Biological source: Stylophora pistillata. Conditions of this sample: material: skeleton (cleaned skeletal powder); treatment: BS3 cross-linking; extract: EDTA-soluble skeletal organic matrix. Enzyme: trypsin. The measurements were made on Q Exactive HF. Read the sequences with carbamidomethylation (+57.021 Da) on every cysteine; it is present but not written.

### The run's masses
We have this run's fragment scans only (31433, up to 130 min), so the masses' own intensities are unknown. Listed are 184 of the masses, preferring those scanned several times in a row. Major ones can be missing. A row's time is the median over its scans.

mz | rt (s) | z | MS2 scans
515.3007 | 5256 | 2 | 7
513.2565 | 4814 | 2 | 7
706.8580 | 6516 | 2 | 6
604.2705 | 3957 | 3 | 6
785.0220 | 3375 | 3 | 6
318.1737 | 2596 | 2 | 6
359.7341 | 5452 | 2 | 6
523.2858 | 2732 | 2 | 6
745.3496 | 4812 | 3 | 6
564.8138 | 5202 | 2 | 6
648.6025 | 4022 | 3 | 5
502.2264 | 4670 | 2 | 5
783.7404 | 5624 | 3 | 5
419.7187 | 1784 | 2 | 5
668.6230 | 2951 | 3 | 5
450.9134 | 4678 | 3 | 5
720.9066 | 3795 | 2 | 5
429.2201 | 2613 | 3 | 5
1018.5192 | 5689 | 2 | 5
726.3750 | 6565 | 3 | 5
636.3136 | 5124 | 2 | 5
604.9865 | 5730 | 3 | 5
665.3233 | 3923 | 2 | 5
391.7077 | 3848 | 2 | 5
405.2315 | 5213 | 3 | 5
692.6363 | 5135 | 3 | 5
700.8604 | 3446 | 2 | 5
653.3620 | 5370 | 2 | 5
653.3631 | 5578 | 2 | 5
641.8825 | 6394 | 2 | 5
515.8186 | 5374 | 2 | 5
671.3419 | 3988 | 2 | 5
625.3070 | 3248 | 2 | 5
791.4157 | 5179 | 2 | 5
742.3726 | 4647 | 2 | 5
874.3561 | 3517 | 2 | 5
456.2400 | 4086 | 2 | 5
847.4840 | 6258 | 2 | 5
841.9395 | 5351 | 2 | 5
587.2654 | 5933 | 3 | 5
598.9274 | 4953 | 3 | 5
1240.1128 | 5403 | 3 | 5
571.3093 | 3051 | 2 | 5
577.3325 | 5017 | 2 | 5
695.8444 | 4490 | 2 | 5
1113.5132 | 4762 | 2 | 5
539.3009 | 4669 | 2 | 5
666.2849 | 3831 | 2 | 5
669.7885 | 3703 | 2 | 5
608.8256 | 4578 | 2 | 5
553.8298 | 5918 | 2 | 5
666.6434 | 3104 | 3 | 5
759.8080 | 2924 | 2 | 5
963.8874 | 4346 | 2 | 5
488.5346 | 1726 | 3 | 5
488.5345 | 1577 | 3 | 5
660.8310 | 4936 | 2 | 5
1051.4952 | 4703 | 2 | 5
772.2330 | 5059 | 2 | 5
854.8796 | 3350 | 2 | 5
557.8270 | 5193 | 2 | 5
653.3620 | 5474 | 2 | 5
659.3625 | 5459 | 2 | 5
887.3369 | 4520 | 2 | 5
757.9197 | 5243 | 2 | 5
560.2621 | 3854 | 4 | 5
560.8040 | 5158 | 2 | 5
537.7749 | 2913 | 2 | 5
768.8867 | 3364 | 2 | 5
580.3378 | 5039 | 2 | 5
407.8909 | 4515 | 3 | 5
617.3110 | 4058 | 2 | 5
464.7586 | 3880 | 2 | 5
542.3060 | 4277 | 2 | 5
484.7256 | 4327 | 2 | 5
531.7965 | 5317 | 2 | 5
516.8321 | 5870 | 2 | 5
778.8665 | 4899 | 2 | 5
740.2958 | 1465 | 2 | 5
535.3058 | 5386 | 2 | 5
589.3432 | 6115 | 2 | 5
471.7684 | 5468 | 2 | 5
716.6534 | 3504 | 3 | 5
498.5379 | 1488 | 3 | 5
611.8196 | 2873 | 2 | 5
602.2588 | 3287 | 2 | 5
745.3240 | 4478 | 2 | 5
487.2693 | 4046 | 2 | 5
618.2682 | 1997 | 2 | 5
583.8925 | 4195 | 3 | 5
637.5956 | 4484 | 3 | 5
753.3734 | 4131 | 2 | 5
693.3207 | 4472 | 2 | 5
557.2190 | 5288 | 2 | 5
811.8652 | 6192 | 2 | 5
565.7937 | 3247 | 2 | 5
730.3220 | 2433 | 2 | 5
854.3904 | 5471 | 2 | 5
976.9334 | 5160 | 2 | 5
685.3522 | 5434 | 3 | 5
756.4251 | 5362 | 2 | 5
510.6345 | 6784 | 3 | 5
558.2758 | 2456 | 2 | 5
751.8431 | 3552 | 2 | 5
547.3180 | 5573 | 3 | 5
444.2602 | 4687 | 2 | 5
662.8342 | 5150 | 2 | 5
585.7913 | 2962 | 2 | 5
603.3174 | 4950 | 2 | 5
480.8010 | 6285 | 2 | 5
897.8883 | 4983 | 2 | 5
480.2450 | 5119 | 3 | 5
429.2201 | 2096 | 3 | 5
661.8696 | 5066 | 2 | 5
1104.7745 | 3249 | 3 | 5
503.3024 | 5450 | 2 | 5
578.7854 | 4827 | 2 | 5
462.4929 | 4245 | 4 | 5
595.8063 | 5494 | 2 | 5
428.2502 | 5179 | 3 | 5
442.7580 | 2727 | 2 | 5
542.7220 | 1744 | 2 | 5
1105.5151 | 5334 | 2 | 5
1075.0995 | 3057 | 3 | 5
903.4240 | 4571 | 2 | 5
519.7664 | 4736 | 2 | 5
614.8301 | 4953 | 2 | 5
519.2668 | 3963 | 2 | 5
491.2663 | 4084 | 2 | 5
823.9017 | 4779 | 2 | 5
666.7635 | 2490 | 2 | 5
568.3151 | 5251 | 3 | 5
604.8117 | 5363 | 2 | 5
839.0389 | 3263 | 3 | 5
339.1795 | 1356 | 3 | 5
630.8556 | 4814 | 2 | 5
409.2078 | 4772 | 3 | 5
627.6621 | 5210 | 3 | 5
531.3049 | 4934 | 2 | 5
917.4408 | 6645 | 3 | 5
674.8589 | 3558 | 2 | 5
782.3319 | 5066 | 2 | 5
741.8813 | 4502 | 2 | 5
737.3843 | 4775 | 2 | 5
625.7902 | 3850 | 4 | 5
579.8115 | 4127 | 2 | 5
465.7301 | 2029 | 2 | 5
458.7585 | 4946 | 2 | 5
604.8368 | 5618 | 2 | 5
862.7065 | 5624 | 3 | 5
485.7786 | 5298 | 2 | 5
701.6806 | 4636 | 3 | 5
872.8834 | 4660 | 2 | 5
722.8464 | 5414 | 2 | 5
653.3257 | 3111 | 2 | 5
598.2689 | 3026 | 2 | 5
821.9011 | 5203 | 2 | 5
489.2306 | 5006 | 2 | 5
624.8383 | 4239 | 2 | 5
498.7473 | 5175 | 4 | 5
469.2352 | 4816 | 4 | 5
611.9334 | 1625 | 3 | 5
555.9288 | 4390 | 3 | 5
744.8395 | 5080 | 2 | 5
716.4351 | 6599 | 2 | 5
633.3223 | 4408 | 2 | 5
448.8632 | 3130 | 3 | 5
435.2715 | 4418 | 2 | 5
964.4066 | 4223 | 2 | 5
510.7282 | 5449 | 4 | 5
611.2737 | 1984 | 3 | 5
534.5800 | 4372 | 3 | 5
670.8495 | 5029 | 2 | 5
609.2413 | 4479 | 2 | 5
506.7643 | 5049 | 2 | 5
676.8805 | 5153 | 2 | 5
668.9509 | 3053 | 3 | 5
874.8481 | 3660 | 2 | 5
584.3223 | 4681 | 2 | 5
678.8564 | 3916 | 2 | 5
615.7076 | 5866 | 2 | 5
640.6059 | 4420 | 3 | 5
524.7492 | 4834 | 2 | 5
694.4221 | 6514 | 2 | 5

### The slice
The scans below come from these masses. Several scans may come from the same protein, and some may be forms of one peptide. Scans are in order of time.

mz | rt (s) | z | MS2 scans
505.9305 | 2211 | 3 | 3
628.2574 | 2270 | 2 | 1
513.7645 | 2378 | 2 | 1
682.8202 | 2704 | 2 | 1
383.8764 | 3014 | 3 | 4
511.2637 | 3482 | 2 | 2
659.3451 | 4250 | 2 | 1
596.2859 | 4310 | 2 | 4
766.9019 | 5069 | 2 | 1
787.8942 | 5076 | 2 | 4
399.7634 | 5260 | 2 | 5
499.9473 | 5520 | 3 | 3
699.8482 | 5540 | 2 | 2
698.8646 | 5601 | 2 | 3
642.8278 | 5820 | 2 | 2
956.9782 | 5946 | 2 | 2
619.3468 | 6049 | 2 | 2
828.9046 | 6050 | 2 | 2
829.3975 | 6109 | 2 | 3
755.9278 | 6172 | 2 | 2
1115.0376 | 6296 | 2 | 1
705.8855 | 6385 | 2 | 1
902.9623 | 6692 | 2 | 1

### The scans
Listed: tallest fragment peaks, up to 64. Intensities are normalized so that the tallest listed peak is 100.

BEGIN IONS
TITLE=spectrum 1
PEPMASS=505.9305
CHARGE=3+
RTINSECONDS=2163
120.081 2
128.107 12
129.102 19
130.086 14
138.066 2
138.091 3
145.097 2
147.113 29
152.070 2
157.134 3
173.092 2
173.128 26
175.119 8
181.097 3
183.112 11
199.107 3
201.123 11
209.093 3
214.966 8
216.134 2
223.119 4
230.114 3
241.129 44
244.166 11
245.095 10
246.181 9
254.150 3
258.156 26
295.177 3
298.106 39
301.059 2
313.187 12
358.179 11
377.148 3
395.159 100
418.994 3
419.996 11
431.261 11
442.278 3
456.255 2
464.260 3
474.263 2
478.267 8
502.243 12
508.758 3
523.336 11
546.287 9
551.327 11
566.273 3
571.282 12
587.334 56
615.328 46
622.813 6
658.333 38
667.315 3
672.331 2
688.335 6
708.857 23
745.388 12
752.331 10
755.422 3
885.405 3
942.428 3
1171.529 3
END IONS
Fragment matches:
147.113,y1
246.181,y2
431.261,y4
216.134,y4^2
546.287,y5
745.388,y8
508.758,y10^2
566.273,y11^2
622.813,y12^2
658.333,y13^2
708.857,y14^2
201.123,b2
129.102,y1-H2O
130.086,y1-NH3
183.112,b2-H2O
254.150,b3-H2O
173.128,a2
244.166,a3
456.255,internal AIDR
Match: VTAIDRDAGAN(deam)GQVK (almost certain)
Source protein: Protocadherin Fat 4 (FAT4, A0A2B4T2G2)

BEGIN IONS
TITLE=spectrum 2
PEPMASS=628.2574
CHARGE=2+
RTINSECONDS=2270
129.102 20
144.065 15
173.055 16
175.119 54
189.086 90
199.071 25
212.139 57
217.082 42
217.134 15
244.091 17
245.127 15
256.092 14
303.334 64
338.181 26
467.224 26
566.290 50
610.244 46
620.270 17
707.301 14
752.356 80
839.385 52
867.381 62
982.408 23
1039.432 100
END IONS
Fragment matches:
175.119,y1
338.181,y2
467.224,y3
566.290,y4
752.356,y6
867.381,y7
982.408,y8
1039.432,y9
217.082,b2
199.071,b2-H2O
256.092,b3-H2O
189.086,a2
173.055,internal GD
Match: DTGDN(deam)GEVEYR (almost certain)
Source protein: Protocadherin Fat 4 (FAT4, A0A2B4T2G2)

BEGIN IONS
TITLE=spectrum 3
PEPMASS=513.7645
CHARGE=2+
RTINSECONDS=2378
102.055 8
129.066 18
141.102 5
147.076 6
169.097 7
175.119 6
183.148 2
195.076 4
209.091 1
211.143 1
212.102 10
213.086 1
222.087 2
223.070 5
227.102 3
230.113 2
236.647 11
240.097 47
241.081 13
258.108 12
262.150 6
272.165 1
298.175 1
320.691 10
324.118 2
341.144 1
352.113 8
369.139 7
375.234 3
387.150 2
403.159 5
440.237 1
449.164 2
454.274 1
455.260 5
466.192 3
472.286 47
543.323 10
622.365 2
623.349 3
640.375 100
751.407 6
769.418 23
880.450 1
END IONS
Fragment matches:
175.119,y1
262.150,y2
375.234,y3
472.286,y4
236.647,y4^2
543.323,y5
272.165,y5^2
640.375,y6
320.691,y6^2
769.418,y7
258.108,b2
387.150,b3
454.274,y4-H2O
455.260,y4-NH3
622.365,y6-H2O
623.349,y6-NH3
751.407,y7-H2O
880.450,y8-NH3
440.237,y8-H2O^2
240.097,b2-H2O
241.081,b2-NH3
369.139,b3-H2O
466.192,b4-H2O
102.055,a1
230.113,a2
141.102,internal PA-CO
169.097,internal PA
183.148,internal PL-CO
209.091,internal EP-H2O
211.143,internal PL
227.102,internal EP
298.175,internal PLS
Match: EQEPAPLSR (almost certain)
Source protein: Protocadherin Fat 4 (FAT4, A0A2B4T2G2)

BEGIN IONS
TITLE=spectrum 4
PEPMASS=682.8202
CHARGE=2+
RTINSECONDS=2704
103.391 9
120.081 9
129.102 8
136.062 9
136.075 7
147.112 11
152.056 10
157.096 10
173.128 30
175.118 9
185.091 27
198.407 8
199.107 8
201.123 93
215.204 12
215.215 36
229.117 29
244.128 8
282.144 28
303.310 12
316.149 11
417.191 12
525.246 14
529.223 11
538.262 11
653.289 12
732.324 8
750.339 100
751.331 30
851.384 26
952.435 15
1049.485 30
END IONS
Fragment matches:
147.112,y1
538.262,y4
653.289,y5
750.339,y6
851.384,y7
952.435,y8
1049.485,y9
525.246,y9^2
229.117,b2
316.149,b3
129.102,y1-H2O
417.191,y7-H2O^2
201.123,a2
157.096,internal SP-CO
185.091,internal SP
199.107,internal PT
136.075,imm(Y)
Match: DISPTTPN(deam)NNYK (highly likely)
Source protein: Protocadherin Fat 4 (FAT4, A0A2B4T2G2)

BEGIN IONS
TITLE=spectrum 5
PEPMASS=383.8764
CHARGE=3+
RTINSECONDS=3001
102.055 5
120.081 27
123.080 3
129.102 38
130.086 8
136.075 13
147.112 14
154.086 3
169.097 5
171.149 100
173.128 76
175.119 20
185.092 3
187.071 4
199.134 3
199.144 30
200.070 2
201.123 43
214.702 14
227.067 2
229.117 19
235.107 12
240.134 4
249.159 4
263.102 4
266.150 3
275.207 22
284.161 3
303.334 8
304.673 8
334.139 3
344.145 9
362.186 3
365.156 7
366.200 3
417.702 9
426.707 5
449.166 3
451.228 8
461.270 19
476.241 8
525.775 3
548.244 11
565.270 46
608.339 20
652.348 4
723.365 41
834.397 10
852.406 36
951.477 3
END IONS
Fragment matches:
147.112,y1
275.207,y2
461.270,y4
608.339,y5
304.673,y5^2
723.365,y6
362.186,y6^2
852.406,y7
426.707,y7^2
951.477,y8
476.241,y8^2
525.775,y9^2
199.144,b2
129.102,y1-H2O
130.086,y1-NH3
834.397,y7-H2O
417.702,y7-H2O^2
171.149,a2
187.071,internal GE
201.123,internal VE-CO
229.117,internal VE
235.107,internal DF-CO
263.102,internal DF
334.139,internal FGE
344.145,internal VED
449.166,internal EDFG
102.055,imm(E)
120.081,imm(F)
Match: VVVEDFGEKK (almost certain)
Source protein: Protocadherin Fat 4 (FAT4, A0A2B4T2G2)

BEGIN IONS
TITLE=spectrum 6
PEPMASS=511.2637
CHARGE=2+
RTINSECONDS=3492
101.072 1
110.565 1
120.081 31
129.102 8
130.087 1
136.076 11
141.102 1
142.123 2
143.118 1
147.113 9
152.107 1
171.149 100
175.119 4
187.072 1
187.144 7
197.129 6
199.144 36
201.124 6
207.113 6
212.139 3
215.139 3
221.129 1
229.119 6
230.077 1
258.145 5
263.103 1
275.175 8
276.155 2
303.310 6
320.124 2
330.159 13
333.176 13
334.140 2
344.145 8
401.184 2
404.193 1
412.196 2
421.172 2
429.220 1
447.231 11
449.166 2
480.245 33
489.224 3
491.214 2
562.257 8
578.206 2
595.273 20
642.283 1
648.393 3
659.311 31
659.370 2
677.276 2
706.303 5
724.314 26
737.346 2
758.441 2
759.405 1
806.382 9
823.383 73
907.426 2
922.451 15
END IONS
Relative to scan 5, the neutral mass is about 128.09 Da lighter. Recurring here: scan 5's b2 and y1. Moved by the same mass: that scan's y4 to 333.176 (y3 here), y5 to 480.245 (y4 here), y6 to 595.273 (y5 here), y7 to 724.314 (y6 here), y8 to 823.383 (y7 here).
Fragment matches:
147.113,y1
276.155,y2
333.176,y3
480.245,y4
595.273,y5
724.314,y6
823.383,y7
412.196,y7^2
922.451,y8
199.144,b2
129.102,y1-H2O
130.087,y1-NH3
258.145,y2-H2O
706.303,y6-H2O
171.149,a2
187.072,internal GE
201.124,internal VE-CO
229.119,internal VE
263.103,internal DF
320.124,internal DFG
334.140,internal FGE
344.145,internal VED
449.166,internal EDFG
491.214,internal VEDF
120.081,imm(F)
Match: VVVEDFGEK (almost certain)
Source protein: Protocadherin Fat 4 (FAT4, A0A2B4T2G2)

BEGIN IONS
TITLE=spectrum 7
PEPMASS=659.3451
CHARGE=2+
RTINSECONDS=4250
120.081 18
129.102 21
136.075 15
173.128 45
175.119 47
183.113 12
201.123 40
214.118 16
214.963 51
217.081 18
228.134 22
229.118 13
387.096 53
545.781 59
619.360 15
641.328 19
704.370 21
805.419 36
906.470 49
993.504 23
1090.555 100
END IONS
Fragment matches:
175.119,y1
619.360,y5
805.419,y7
906.470,y8
993.504,y9
1090.555,y10
545.781,y10^2
228.134,b2
173.128,internal VT-CO
183.113,internal VT-H2O
201.123,internal VT
Match: INPSTGEIMVTR (almost certain)
Source protein: Protocadherin Fat 4 (FAT4, A0A2B4T2G2)

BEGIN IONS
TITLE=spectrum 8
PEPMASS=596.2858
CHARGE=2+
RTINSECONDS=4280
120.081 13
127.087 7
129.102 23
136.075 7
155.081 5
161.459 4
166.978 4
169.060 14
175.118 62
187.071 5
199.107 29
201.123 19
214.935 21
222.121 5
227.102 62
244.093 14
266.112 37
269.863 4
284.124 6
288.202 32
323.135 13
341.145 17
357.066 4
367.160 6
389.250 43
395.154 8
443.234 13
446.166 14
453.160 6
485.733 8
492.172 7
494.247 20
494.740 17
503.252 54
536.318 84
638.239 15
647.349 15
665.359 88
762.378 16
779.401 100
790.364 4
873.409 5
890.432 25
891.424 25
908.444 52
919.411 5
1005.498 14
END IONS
Fragment matches:
175.118,y1
288.202,y2
389.250,y3
536.318,y4
665.359,y5
779.401,y6
908.444,y7
1005.498,y8
503.252,y8^2
187.071,b2
284.124,b3
647.349,y5-H2O
762.378,y6-NH3
890.432,y7-H2O
891.424,y7-NH3
494.247,y8-H2O^2
494.740,y8-NH3^2
169.060,b2-H2O
266.112,b3-H2O
395.154,b4-H2O
638.239,b6-H2O
127.087,internal GP-CO
155.081,internal GP
199.107,internal PE-CO
227.102,internal PE
244.093,internal EN
323.135,internal PEN-H2O
341.145,internal PEN
120.081,imm(F)
Match: EGPENEFTIR (almost certain)
Source protein: Protocadherin Fat 4 (FAT4, A0A2B4T2G2)

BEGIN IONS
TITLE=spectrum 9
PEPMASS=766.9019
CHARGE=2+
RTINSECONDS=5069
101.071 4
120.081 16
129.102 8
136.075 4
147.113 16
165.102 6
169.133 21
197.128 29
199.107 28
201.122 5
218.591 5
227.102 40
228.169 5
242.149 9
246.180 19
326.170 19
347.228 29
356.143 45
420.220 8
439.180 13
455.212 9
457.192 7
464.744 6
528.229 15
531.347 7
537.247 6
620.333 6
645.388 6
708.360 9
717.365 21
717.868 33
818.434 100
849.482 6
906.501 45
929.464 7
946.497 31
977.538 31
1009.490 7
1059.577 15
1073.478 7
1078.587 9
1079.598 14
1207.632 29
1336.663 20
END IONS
Fragment matches:
147.113,y1
246.180,y2
347.228,y3
531.347,y5
645.388,y6
849.482,y8
906.501,y9
977.538,y10
1078.587,y11
1207.632,y12
1336.663,y13
717.365,y14^2
197.128,b2
326.170,b3
455.212,b4
1073.478,b11
129.102,y1-H2O
228.169,y2-H2O
708.360,y14-H2O^2
169.133,a2
199.107,internal PE-CO
201.122,internal TV
227.102,internal PE
356.143,internal PEE
457.192,internal PEET
528.229,internal PEETA
120.081,imm(F)
717.868,y14^2 13C
Match: VPEETAGGFNAITVK (almost certain)
Source protein: Protocadherin Fat 4 (FAT4, A0A2B4T2G2)

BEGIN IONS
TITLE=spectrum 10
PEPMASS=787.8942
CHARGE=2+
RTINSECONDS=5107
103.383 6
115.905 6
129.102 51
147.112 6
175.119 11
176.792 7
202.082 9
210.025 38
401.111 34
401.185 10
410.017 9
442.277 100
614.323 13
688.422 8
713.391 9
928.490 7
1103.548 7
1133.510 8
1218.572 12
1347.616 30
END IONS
Fragment matches:
175.119,y1
442.277,y4
614.323,y6
713.391,y7
1103.548,y10
1218.572,y11
1347.616,y12
1133.510,b10
Match: KVEDDFQVGDPVAR (almost certain)
Source protein: Protocadherin Fat 4 (FAT4, A0A2B4T2G2)

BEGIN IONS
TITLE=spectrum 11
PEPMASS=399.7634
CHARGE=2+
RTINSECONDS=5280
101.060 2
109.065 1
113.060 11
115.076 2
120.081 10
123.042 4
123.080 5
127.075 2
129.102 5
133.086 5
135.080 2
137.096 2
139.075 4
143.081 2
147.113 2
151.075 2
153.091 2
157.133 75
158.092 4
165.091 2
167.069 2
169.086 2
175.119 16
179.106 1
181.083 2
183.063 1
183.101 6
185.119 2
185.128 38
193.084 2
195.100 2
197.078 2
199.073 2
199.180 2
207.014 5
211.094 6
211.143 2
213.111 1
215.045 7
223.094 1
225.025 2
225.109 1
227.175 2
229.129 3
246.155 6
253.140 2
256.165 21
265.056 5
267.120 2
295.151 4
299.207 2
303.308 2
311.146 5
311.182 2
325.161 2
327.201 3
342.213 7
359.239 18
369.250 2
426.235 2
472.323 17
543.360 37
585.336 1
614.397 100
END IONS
Fragment matches:
175.119,y1
246.155,y2
359.239,y3
472.323,y4
543.360,y5
614.397,y6
185.128,b2
256.165,b3
327.201,b4
158.092,y1-NH3
229.129,y2-NH3
342.213,y3-NH3
157.133,a2
299.207,a4
143.081,internal AA
199.180,internal IL-CO
227.175,internal IL
369.250,internal LAAI
Match: ALAAILAR (almost certain)
Source protein: Protocadherin Fat 4 (FAT4, A0A2B4T2G2)

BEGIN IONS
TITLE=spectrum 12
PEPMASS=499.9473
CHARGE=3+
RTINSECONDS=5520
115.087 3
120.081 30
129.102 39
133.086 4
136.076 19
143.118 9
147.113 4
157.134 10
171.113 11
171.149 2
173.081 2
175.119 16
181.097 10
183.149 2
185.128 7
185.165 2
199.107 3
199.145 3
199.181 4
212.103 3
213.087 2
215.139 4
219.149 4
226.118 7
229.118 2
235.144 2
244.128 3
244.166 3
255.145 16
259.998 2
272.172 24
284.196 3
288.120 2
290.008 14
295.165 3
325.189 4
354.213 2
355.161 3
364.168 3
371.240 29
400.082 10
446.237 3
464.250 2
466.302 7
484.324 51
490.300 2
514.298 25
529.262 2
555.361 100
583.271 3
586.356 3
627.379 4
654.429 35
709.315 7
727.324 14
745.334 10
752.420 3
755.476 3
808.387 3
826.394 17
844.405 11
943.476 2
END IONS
Fragment matches:
175.119,y1
272.172,y2
371.240,y3
484.324,y4
555.361,y5
654.429,y6
627.379,y12^2
745.334,b7
844.405,b8
943.476,b9
255.145,y2-NH3
354.213,y3-NH3
490.300,y10-NH3^2
355.161,b3-H2O
583.271,b5-H2O
727.324,b7-H2O
364.168,b7-H2O^2
826.394,b8-H2O
143.118,internal VA-CO
157.134,internal AI-CO
171.113,internal VA
171.149,internal VV-CO
185.128,internal AI
199.145,internal VV
229.118,internal EV
244.128,internal DK
284.196,internal VAI
Match: EDKEVGSVVAIVPR (almost certain)
Source protein: Protocadherin Fat 4 (FAT4, A0A2B4T2G2)

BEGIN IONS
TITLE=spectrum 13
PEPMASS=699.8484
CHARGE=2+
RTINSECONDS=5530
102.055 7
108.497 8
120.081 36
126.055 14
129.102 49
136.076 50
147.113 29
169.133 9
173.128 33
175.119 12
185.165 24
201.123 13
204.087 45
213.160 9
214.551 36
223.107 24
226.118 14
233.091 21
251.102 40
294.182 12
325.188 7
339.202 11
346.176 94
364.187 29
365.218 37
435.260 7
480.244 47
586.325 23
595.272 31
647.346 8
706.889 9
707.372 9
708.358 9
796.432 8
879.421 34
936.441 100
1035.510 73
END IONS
Fragment matches:
147.113,y1
294.182,y2
365.218,y3
480.244,y4
707.372,y6
879.421,y8
936.441,y9
1035.510,y10
251.102,b2
364.187,b3
129.102,y1-H2O
233.091,b2-H2O
346.176,b3-H2O
223.107,a2
173.128,internal SI-CO
185.165,internal IV-CO
201.123,internal SI
213.160,internal IV
120.081,imm(F)
136.076,imm(Y)
Match: YSIVGGN(deam)INN(deam)AFK (about even); else YSIVGGNIN(deam)N(deam)AFK (less likely)
Source protein: Protocadherin Fat 4 (FAT4, A0A2B4T2G2)

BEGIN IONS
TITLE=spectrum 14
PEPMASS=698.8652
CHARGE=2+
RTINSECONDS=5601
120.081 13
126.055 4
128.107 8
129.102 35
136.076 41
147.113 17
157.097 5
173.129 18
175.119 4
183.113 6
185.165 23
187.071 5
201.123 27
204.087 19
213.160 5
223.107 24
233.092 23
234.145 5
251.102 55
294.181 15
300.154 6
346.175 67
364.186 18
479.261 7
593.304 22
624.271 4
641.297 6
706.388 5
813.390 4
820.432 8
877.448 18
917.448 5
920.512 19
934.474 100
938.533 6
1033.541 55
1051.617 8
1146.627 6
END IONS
Fragment matches:
147.113,y1
294.181,y2
479.261,y4
593.304,y5
706.388,y6
820.432,y7
877.448,y8
934.474,y9
1033.541,y10
1146.627,y11
251.102,b2
364.186,b3
129.102,y1-H2O
917.448,y9-NH3
233.092,b2-H2O
346.175,b3-H2O
223.107,a2
157.097,internal VG
173.129,internal SI-CO
183.113,internal SI-H2O
185.165,internal IV-CO
201.123,internal SI
213.160,internal IV
120.081,imm(F)
136.076,imm(Y)
Match: YSIVGGNINNAFK (almost certain)
Source protein: Protocadherin Fat 4 (FAT4, A0A2B4T2G2)

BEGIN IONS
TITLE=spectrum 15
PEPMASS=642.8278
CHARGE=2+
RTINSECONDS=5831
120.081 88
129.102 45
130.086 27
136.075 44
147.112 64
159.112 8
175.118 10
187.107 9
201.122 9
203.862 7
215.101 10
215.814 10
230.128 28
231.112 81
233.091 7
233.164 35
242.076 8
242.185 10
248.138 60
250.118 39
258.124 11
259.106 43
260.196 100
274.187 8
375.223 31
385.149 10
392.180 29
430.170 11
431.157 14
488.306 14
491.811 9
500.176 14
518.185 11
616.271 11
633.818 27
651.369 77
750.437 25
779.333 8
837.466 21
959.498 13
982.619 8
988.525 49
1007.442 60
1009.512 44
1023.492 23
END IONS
Fragment matches:
147.112,y1
260.196,y2
375.223,y3
488.306,y4
651.369,y5
750.437,y6
837.466,y7
1009.512,y9
129.102,y1-H2O
130.086,y1-NH3
242.185,y2-H2O
258.124,b2-H2O
259.106,b2-NH3
430.170,b4-H2O
431.157,b4-NH3
518.185,b5-NH3
616.271,b6-H2O
779.333,b7-H2O
1007.442,b9-H2O
248.138,a2
633.818,parent-H2O^2
159.112,internal SV-CO
187.107,internal SV
392.180,internal YLD
120.081,imm(F)
136.075,imm(Y)
Match: QFGDSVYLDIK (almost certain)
Source protein: Protocadherin Fat 4 (FAT4, A0A2B4T2G2)

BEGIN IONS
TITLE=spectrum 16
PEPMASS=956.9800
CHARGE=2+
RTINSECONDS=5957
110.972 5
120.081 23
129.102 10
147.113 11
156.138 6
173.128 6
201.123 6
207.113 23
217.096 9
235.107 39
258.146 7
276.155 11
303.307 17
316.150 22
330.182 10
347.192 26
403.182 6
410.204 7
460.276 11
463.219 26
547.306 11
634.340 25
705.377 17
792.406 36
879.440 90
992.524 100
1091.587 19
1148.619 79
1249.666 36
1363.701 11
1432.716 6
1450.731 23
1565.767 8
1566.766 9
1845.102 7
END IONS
Fragment matches:
147.113,y1
276.155,y2
347.192,y3
460.276,y4
547.306,y5
634.340,y6
705.377,y7
792.406,y8
879.440,y9
992.524,y10
1091.587,y11
1148.619,y12
1249.666,y13
1363.701,y14
1450.731,y15
1565.767,y16
235.107,b2
463.219,b4
1566.766,b16
129.102,y1-H2O
258.146,y2-H2O
1432.716,y15-H2O
217.096,b2-H2O
330.182,b3-H2O
207.113,a2
173.128,internal SL-CO
201.123,internal SL
316.150,internal SLD
403.182,internal SLDS
120.081,imm(F)
Match: FSLDSNTGVLSSASSLAEK (almost certain)
Source protein: Protocadherin Fat 4 (FAT4, A0A2B4T2G2)

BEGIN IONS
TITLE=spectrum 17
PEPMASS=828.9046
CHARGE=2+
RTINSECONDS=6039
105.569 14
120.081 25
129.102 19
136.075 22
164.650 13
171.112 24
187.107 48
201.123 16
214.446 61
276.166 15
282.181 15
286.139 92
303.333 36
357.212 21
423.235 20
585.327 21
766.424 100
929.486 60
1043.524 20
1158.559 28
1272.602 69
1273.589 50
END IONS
Fragment matches:
276.166,y2
423.235,y3
766.424,y6
929.486,y7
1043.524,y8
1158.559,y9
1272.602,y10
171.112,b2
286.139,b3
120.081,imm(F)
136.075,imm(Y)
Match: VADVNDNYPVFFTR (almost certain)
Source protein: Protocadherin Fat 4 (FAT4, A0A2B4T2G2)

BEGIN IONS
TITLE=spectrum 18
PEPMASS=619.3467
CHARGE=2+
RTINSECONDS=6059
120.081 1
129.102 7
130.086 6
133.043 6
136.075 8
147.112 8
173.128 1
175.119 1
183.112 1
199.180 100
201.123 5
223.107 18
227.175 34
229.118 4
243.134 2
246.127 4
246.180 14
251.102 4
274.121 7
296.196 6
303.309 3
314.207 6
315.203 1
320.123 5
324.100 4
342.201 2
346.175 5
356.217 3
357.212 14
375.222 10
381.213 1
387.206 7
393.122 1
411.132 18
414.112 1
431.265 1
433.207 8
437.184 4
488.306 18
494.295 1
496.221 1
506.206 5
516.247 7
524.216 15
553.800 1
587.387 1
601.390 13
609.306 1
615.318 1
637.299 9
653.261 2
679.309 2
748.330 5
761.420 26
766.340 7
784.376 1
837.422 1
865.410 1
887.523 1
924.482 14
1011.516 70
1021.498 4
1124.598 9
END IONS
Fragment matches:
147.112,y1
246.180,y2
375.222,y3
488.306,y4
601.390,y5
761.420,y6
381.213,y6^2
924.482,y7
1011.516,y8
1124.598,y9
227.175,b2
314.207,b3
637.299,b5
129.102,y1-H2O
130.086,y1-NH3
357.212,y3-H2O
553.800,y9-H2O^2
296.196,b3-H2O
199.180,a2
609.306,a5
173.128,internal LS-CO
183.112,internal LS-H2O
201.123,internal LS
223.107,internal SY-CO
229.118,internal EV
243.134,internal IE
246.127,internal CI-CO
251.102,internal SY
274.121,internal CI
324.100,internal YC
342.201,internal IEV
356.217,internal IIE
387.206,internal CII
393.122,internal SYC-H2O
411.132,internal SYC
437.184,internal YCI
516.247,internal CIIE
524.216,internal LSYC
133.043,imm(C(cam))
136.075,imm(Y)
Match: LLSYCIIEVK (almost certain)
Source protein: Protocadherin Fat 4 (FAT4, A0A2B4T2G2)

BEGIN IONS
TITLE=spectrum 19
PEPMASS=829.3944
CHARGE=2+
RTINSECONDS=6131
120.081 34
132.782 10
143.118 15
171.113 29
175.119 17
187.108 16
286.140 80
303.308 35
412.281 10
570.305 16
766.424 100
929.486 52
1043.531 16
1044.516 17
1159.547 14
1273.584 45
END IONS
Against scan 17, the neutral mass is about 0.98 Da heavier. Recurring here: that scan's b2, b3, y6 and y7. Moved by the same mass: scan 17's y8 to 1044.516, y9 to 1159.547, y10 to 1273.584.
Fragment matches:
175.119,y1
570.305,y4
766.424,y6
929.486,y7
1044.516,y8
1159.547,y9
1273.584,y10
171.113,b2
286.140,b3
143.118,a2
120.081,imm(F)
Match: VADVNDN(deam)YPVFFTR (highly likely)
Source protein: Protocadherin Fat 4 (FAT4, A0A2B4T2G2)

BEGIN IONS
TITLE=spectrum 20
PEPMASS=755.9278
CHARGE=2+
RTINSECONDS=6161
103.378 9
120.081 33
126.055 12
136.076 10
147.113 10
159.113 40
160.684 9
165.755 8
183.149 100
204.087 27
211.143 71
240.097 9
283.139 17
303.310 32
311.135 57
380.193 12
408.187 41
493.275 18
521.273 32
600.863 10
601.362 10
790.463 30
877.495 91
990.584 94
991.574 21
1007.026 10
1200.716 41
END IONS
Fragment matches:
147.113,y1
790.463,y8
877.495,y9
990.584,y10
1200.716,y12
600.863,y12^2
240.097,b3
311.135,b4
408.187,b5
521.273,b6
283.139,a4
380.193,a5
493.275,a6
183.149,internal PL-CO
211.143,internal PL
601.362,y12^2 13C
Match: (pyro)-QAGAPLLSGTVTATIK (highly likely)
Source protein: Protocadherin Fat 4 (FAT4, A0A2B4T2G2)

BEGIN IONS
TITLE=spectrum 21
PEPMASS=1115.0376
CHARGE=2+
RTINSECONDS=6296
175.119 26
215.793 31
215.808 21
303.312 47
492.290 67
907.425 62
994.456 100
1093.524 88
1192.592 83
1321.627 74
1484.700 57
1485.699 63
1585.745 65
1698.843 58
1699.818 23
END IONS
Fragment matches:
175.119,y1
492.290,y4
907.425,y8
994.456,y9
1093.524,y10
1192.592,y11
1321.627,y12
1484.700,y13
1585.745,y14
1698.843,y15
1485.699,y13 13C
Match: AATSEALTYEVVSGNEDGLFR (almost certain)
Source protein: Protocadherin Fat 4 (FAT4, A0A2B4T2G2)

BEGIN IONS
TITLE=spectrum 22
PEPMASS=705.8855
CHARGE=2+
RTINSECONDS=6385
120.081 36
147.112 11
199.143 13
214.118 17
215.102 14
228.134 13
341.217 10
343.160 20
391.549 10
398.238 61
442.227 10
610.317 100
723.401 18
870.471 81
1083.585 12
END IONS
Fragment matches:
147.112,y1
341.217,y3
398.238,y4
610.317,y6
723.401,y7
870.471,y8
1083.585,y10
215.102,b2
442.227,b4
214.118,internal NV
228.134,internal LN
343.160,internal DLN
120.081,imm(F)
Match: VDLNVFLPDGPPK (almost certain)
Source protein: Protocadherin Fat 4 (FAT4, A0A2B4T2G2)

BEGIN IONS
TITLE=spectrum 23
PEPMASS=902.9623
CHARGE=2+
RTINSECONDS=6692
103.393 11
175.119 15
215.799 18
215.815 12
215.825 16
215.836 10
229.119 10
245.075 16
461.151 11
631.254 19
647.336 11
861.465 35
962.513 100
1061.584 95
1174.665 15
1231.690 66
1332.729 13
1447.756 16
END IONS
Fragment matches:
175.119,y1
647.336,y5
861.465,y7
962.513,y8
1061.584,y9
1174.665,y10
1231.690,y11
1332.729,y12
1447.756,y13
229.119,b2
631.254,b6
245.075,internal DQ(deam)
461.151,internal DQ(deam)DT
Match: IDQ(deam)DTGLVTTLETLER (highly likely)
Source protein: Protocadherin Fat 4 (FAT4, A0A2B4T2G2)

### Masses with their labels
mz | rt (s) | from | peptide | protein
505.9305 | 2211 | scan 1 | VTAIDRDAGAN(deam)GQVK | FAT4
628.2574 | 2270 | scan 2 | DTGDN(deam)GEVEYR | FAT4
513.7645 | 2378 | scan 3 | EQEPAPLSR | FAT4
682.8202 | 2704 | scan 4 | DISPTTPN(deam)NNYK | FAT4
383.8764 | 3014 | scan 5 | VVVEDFGEKK | FAT4
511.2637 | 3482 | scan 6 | VVVEDFGEK | FAT4
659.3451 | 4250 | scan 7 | INPSTGEIMVTR | FAT4
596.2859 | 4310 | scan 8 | EGPENEFTIR | FAT4
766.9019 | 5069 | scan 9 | VPEETAGGFNAITVK | FAT4
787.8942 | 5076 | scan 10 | KVEDDFQVGDPVAR | FAT4
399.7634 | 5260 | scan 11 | ALAAILAR | FAT4
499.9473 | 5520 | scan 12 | EDKEVGSVVAIVPR | FAT4
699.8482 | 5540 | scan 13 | YSIVGGN(deam)INN(deam)AFK (site uncertain) | FAT4
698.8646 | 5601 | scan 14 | YSIVGGNINNAFK | FAT4
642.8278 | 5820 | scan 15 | QFGDSVYLDIK | FAT4
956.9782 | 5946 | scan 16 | FSLDSNTGVLSSASSLAEK | FAT4
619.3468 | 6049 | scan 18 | LLSYCIIEVK | FAT4
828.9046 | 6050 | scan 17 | VADVNDNYPVFFTR | FAT4
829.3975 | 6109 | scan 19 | VADVNDN(deam)YPVFFTR | FAT4
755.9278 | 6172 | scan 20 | (pyro)-QAGAPLLSGTVTATIK | FAT4
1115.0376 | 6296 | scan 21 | AATSEALTYEVVSGNEDGLFR | FAT4
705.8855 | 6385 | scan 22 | VDLNVFLPDGPPK | FAT4
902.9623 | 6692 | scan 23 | IDQ(deam)DTGLVTTLETLER | FAT4

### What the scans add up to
- Scans 1, 2, 3, 4, 5, 6, 7, 8, 9, 10, 11, 12, 13, 14, 15, 16, 17, 18, 19, 20, 21, 22 and 23: 21 peptides of Protocadherin Fat 4 (FAT4, A0A2B4T2G2). These scans cover residues 941-959, 1028-1040, 1119-1133, 1217-1228, 1321-1331, 1500-1512, 1537-1569, 1622-1635, 1721-1734, 1779-1787, 1888-1898, 2084-2093, 2132-2139, 2303-2326, 2542-2556, 2894-2919 and 2926-2941 of its 4500 residues.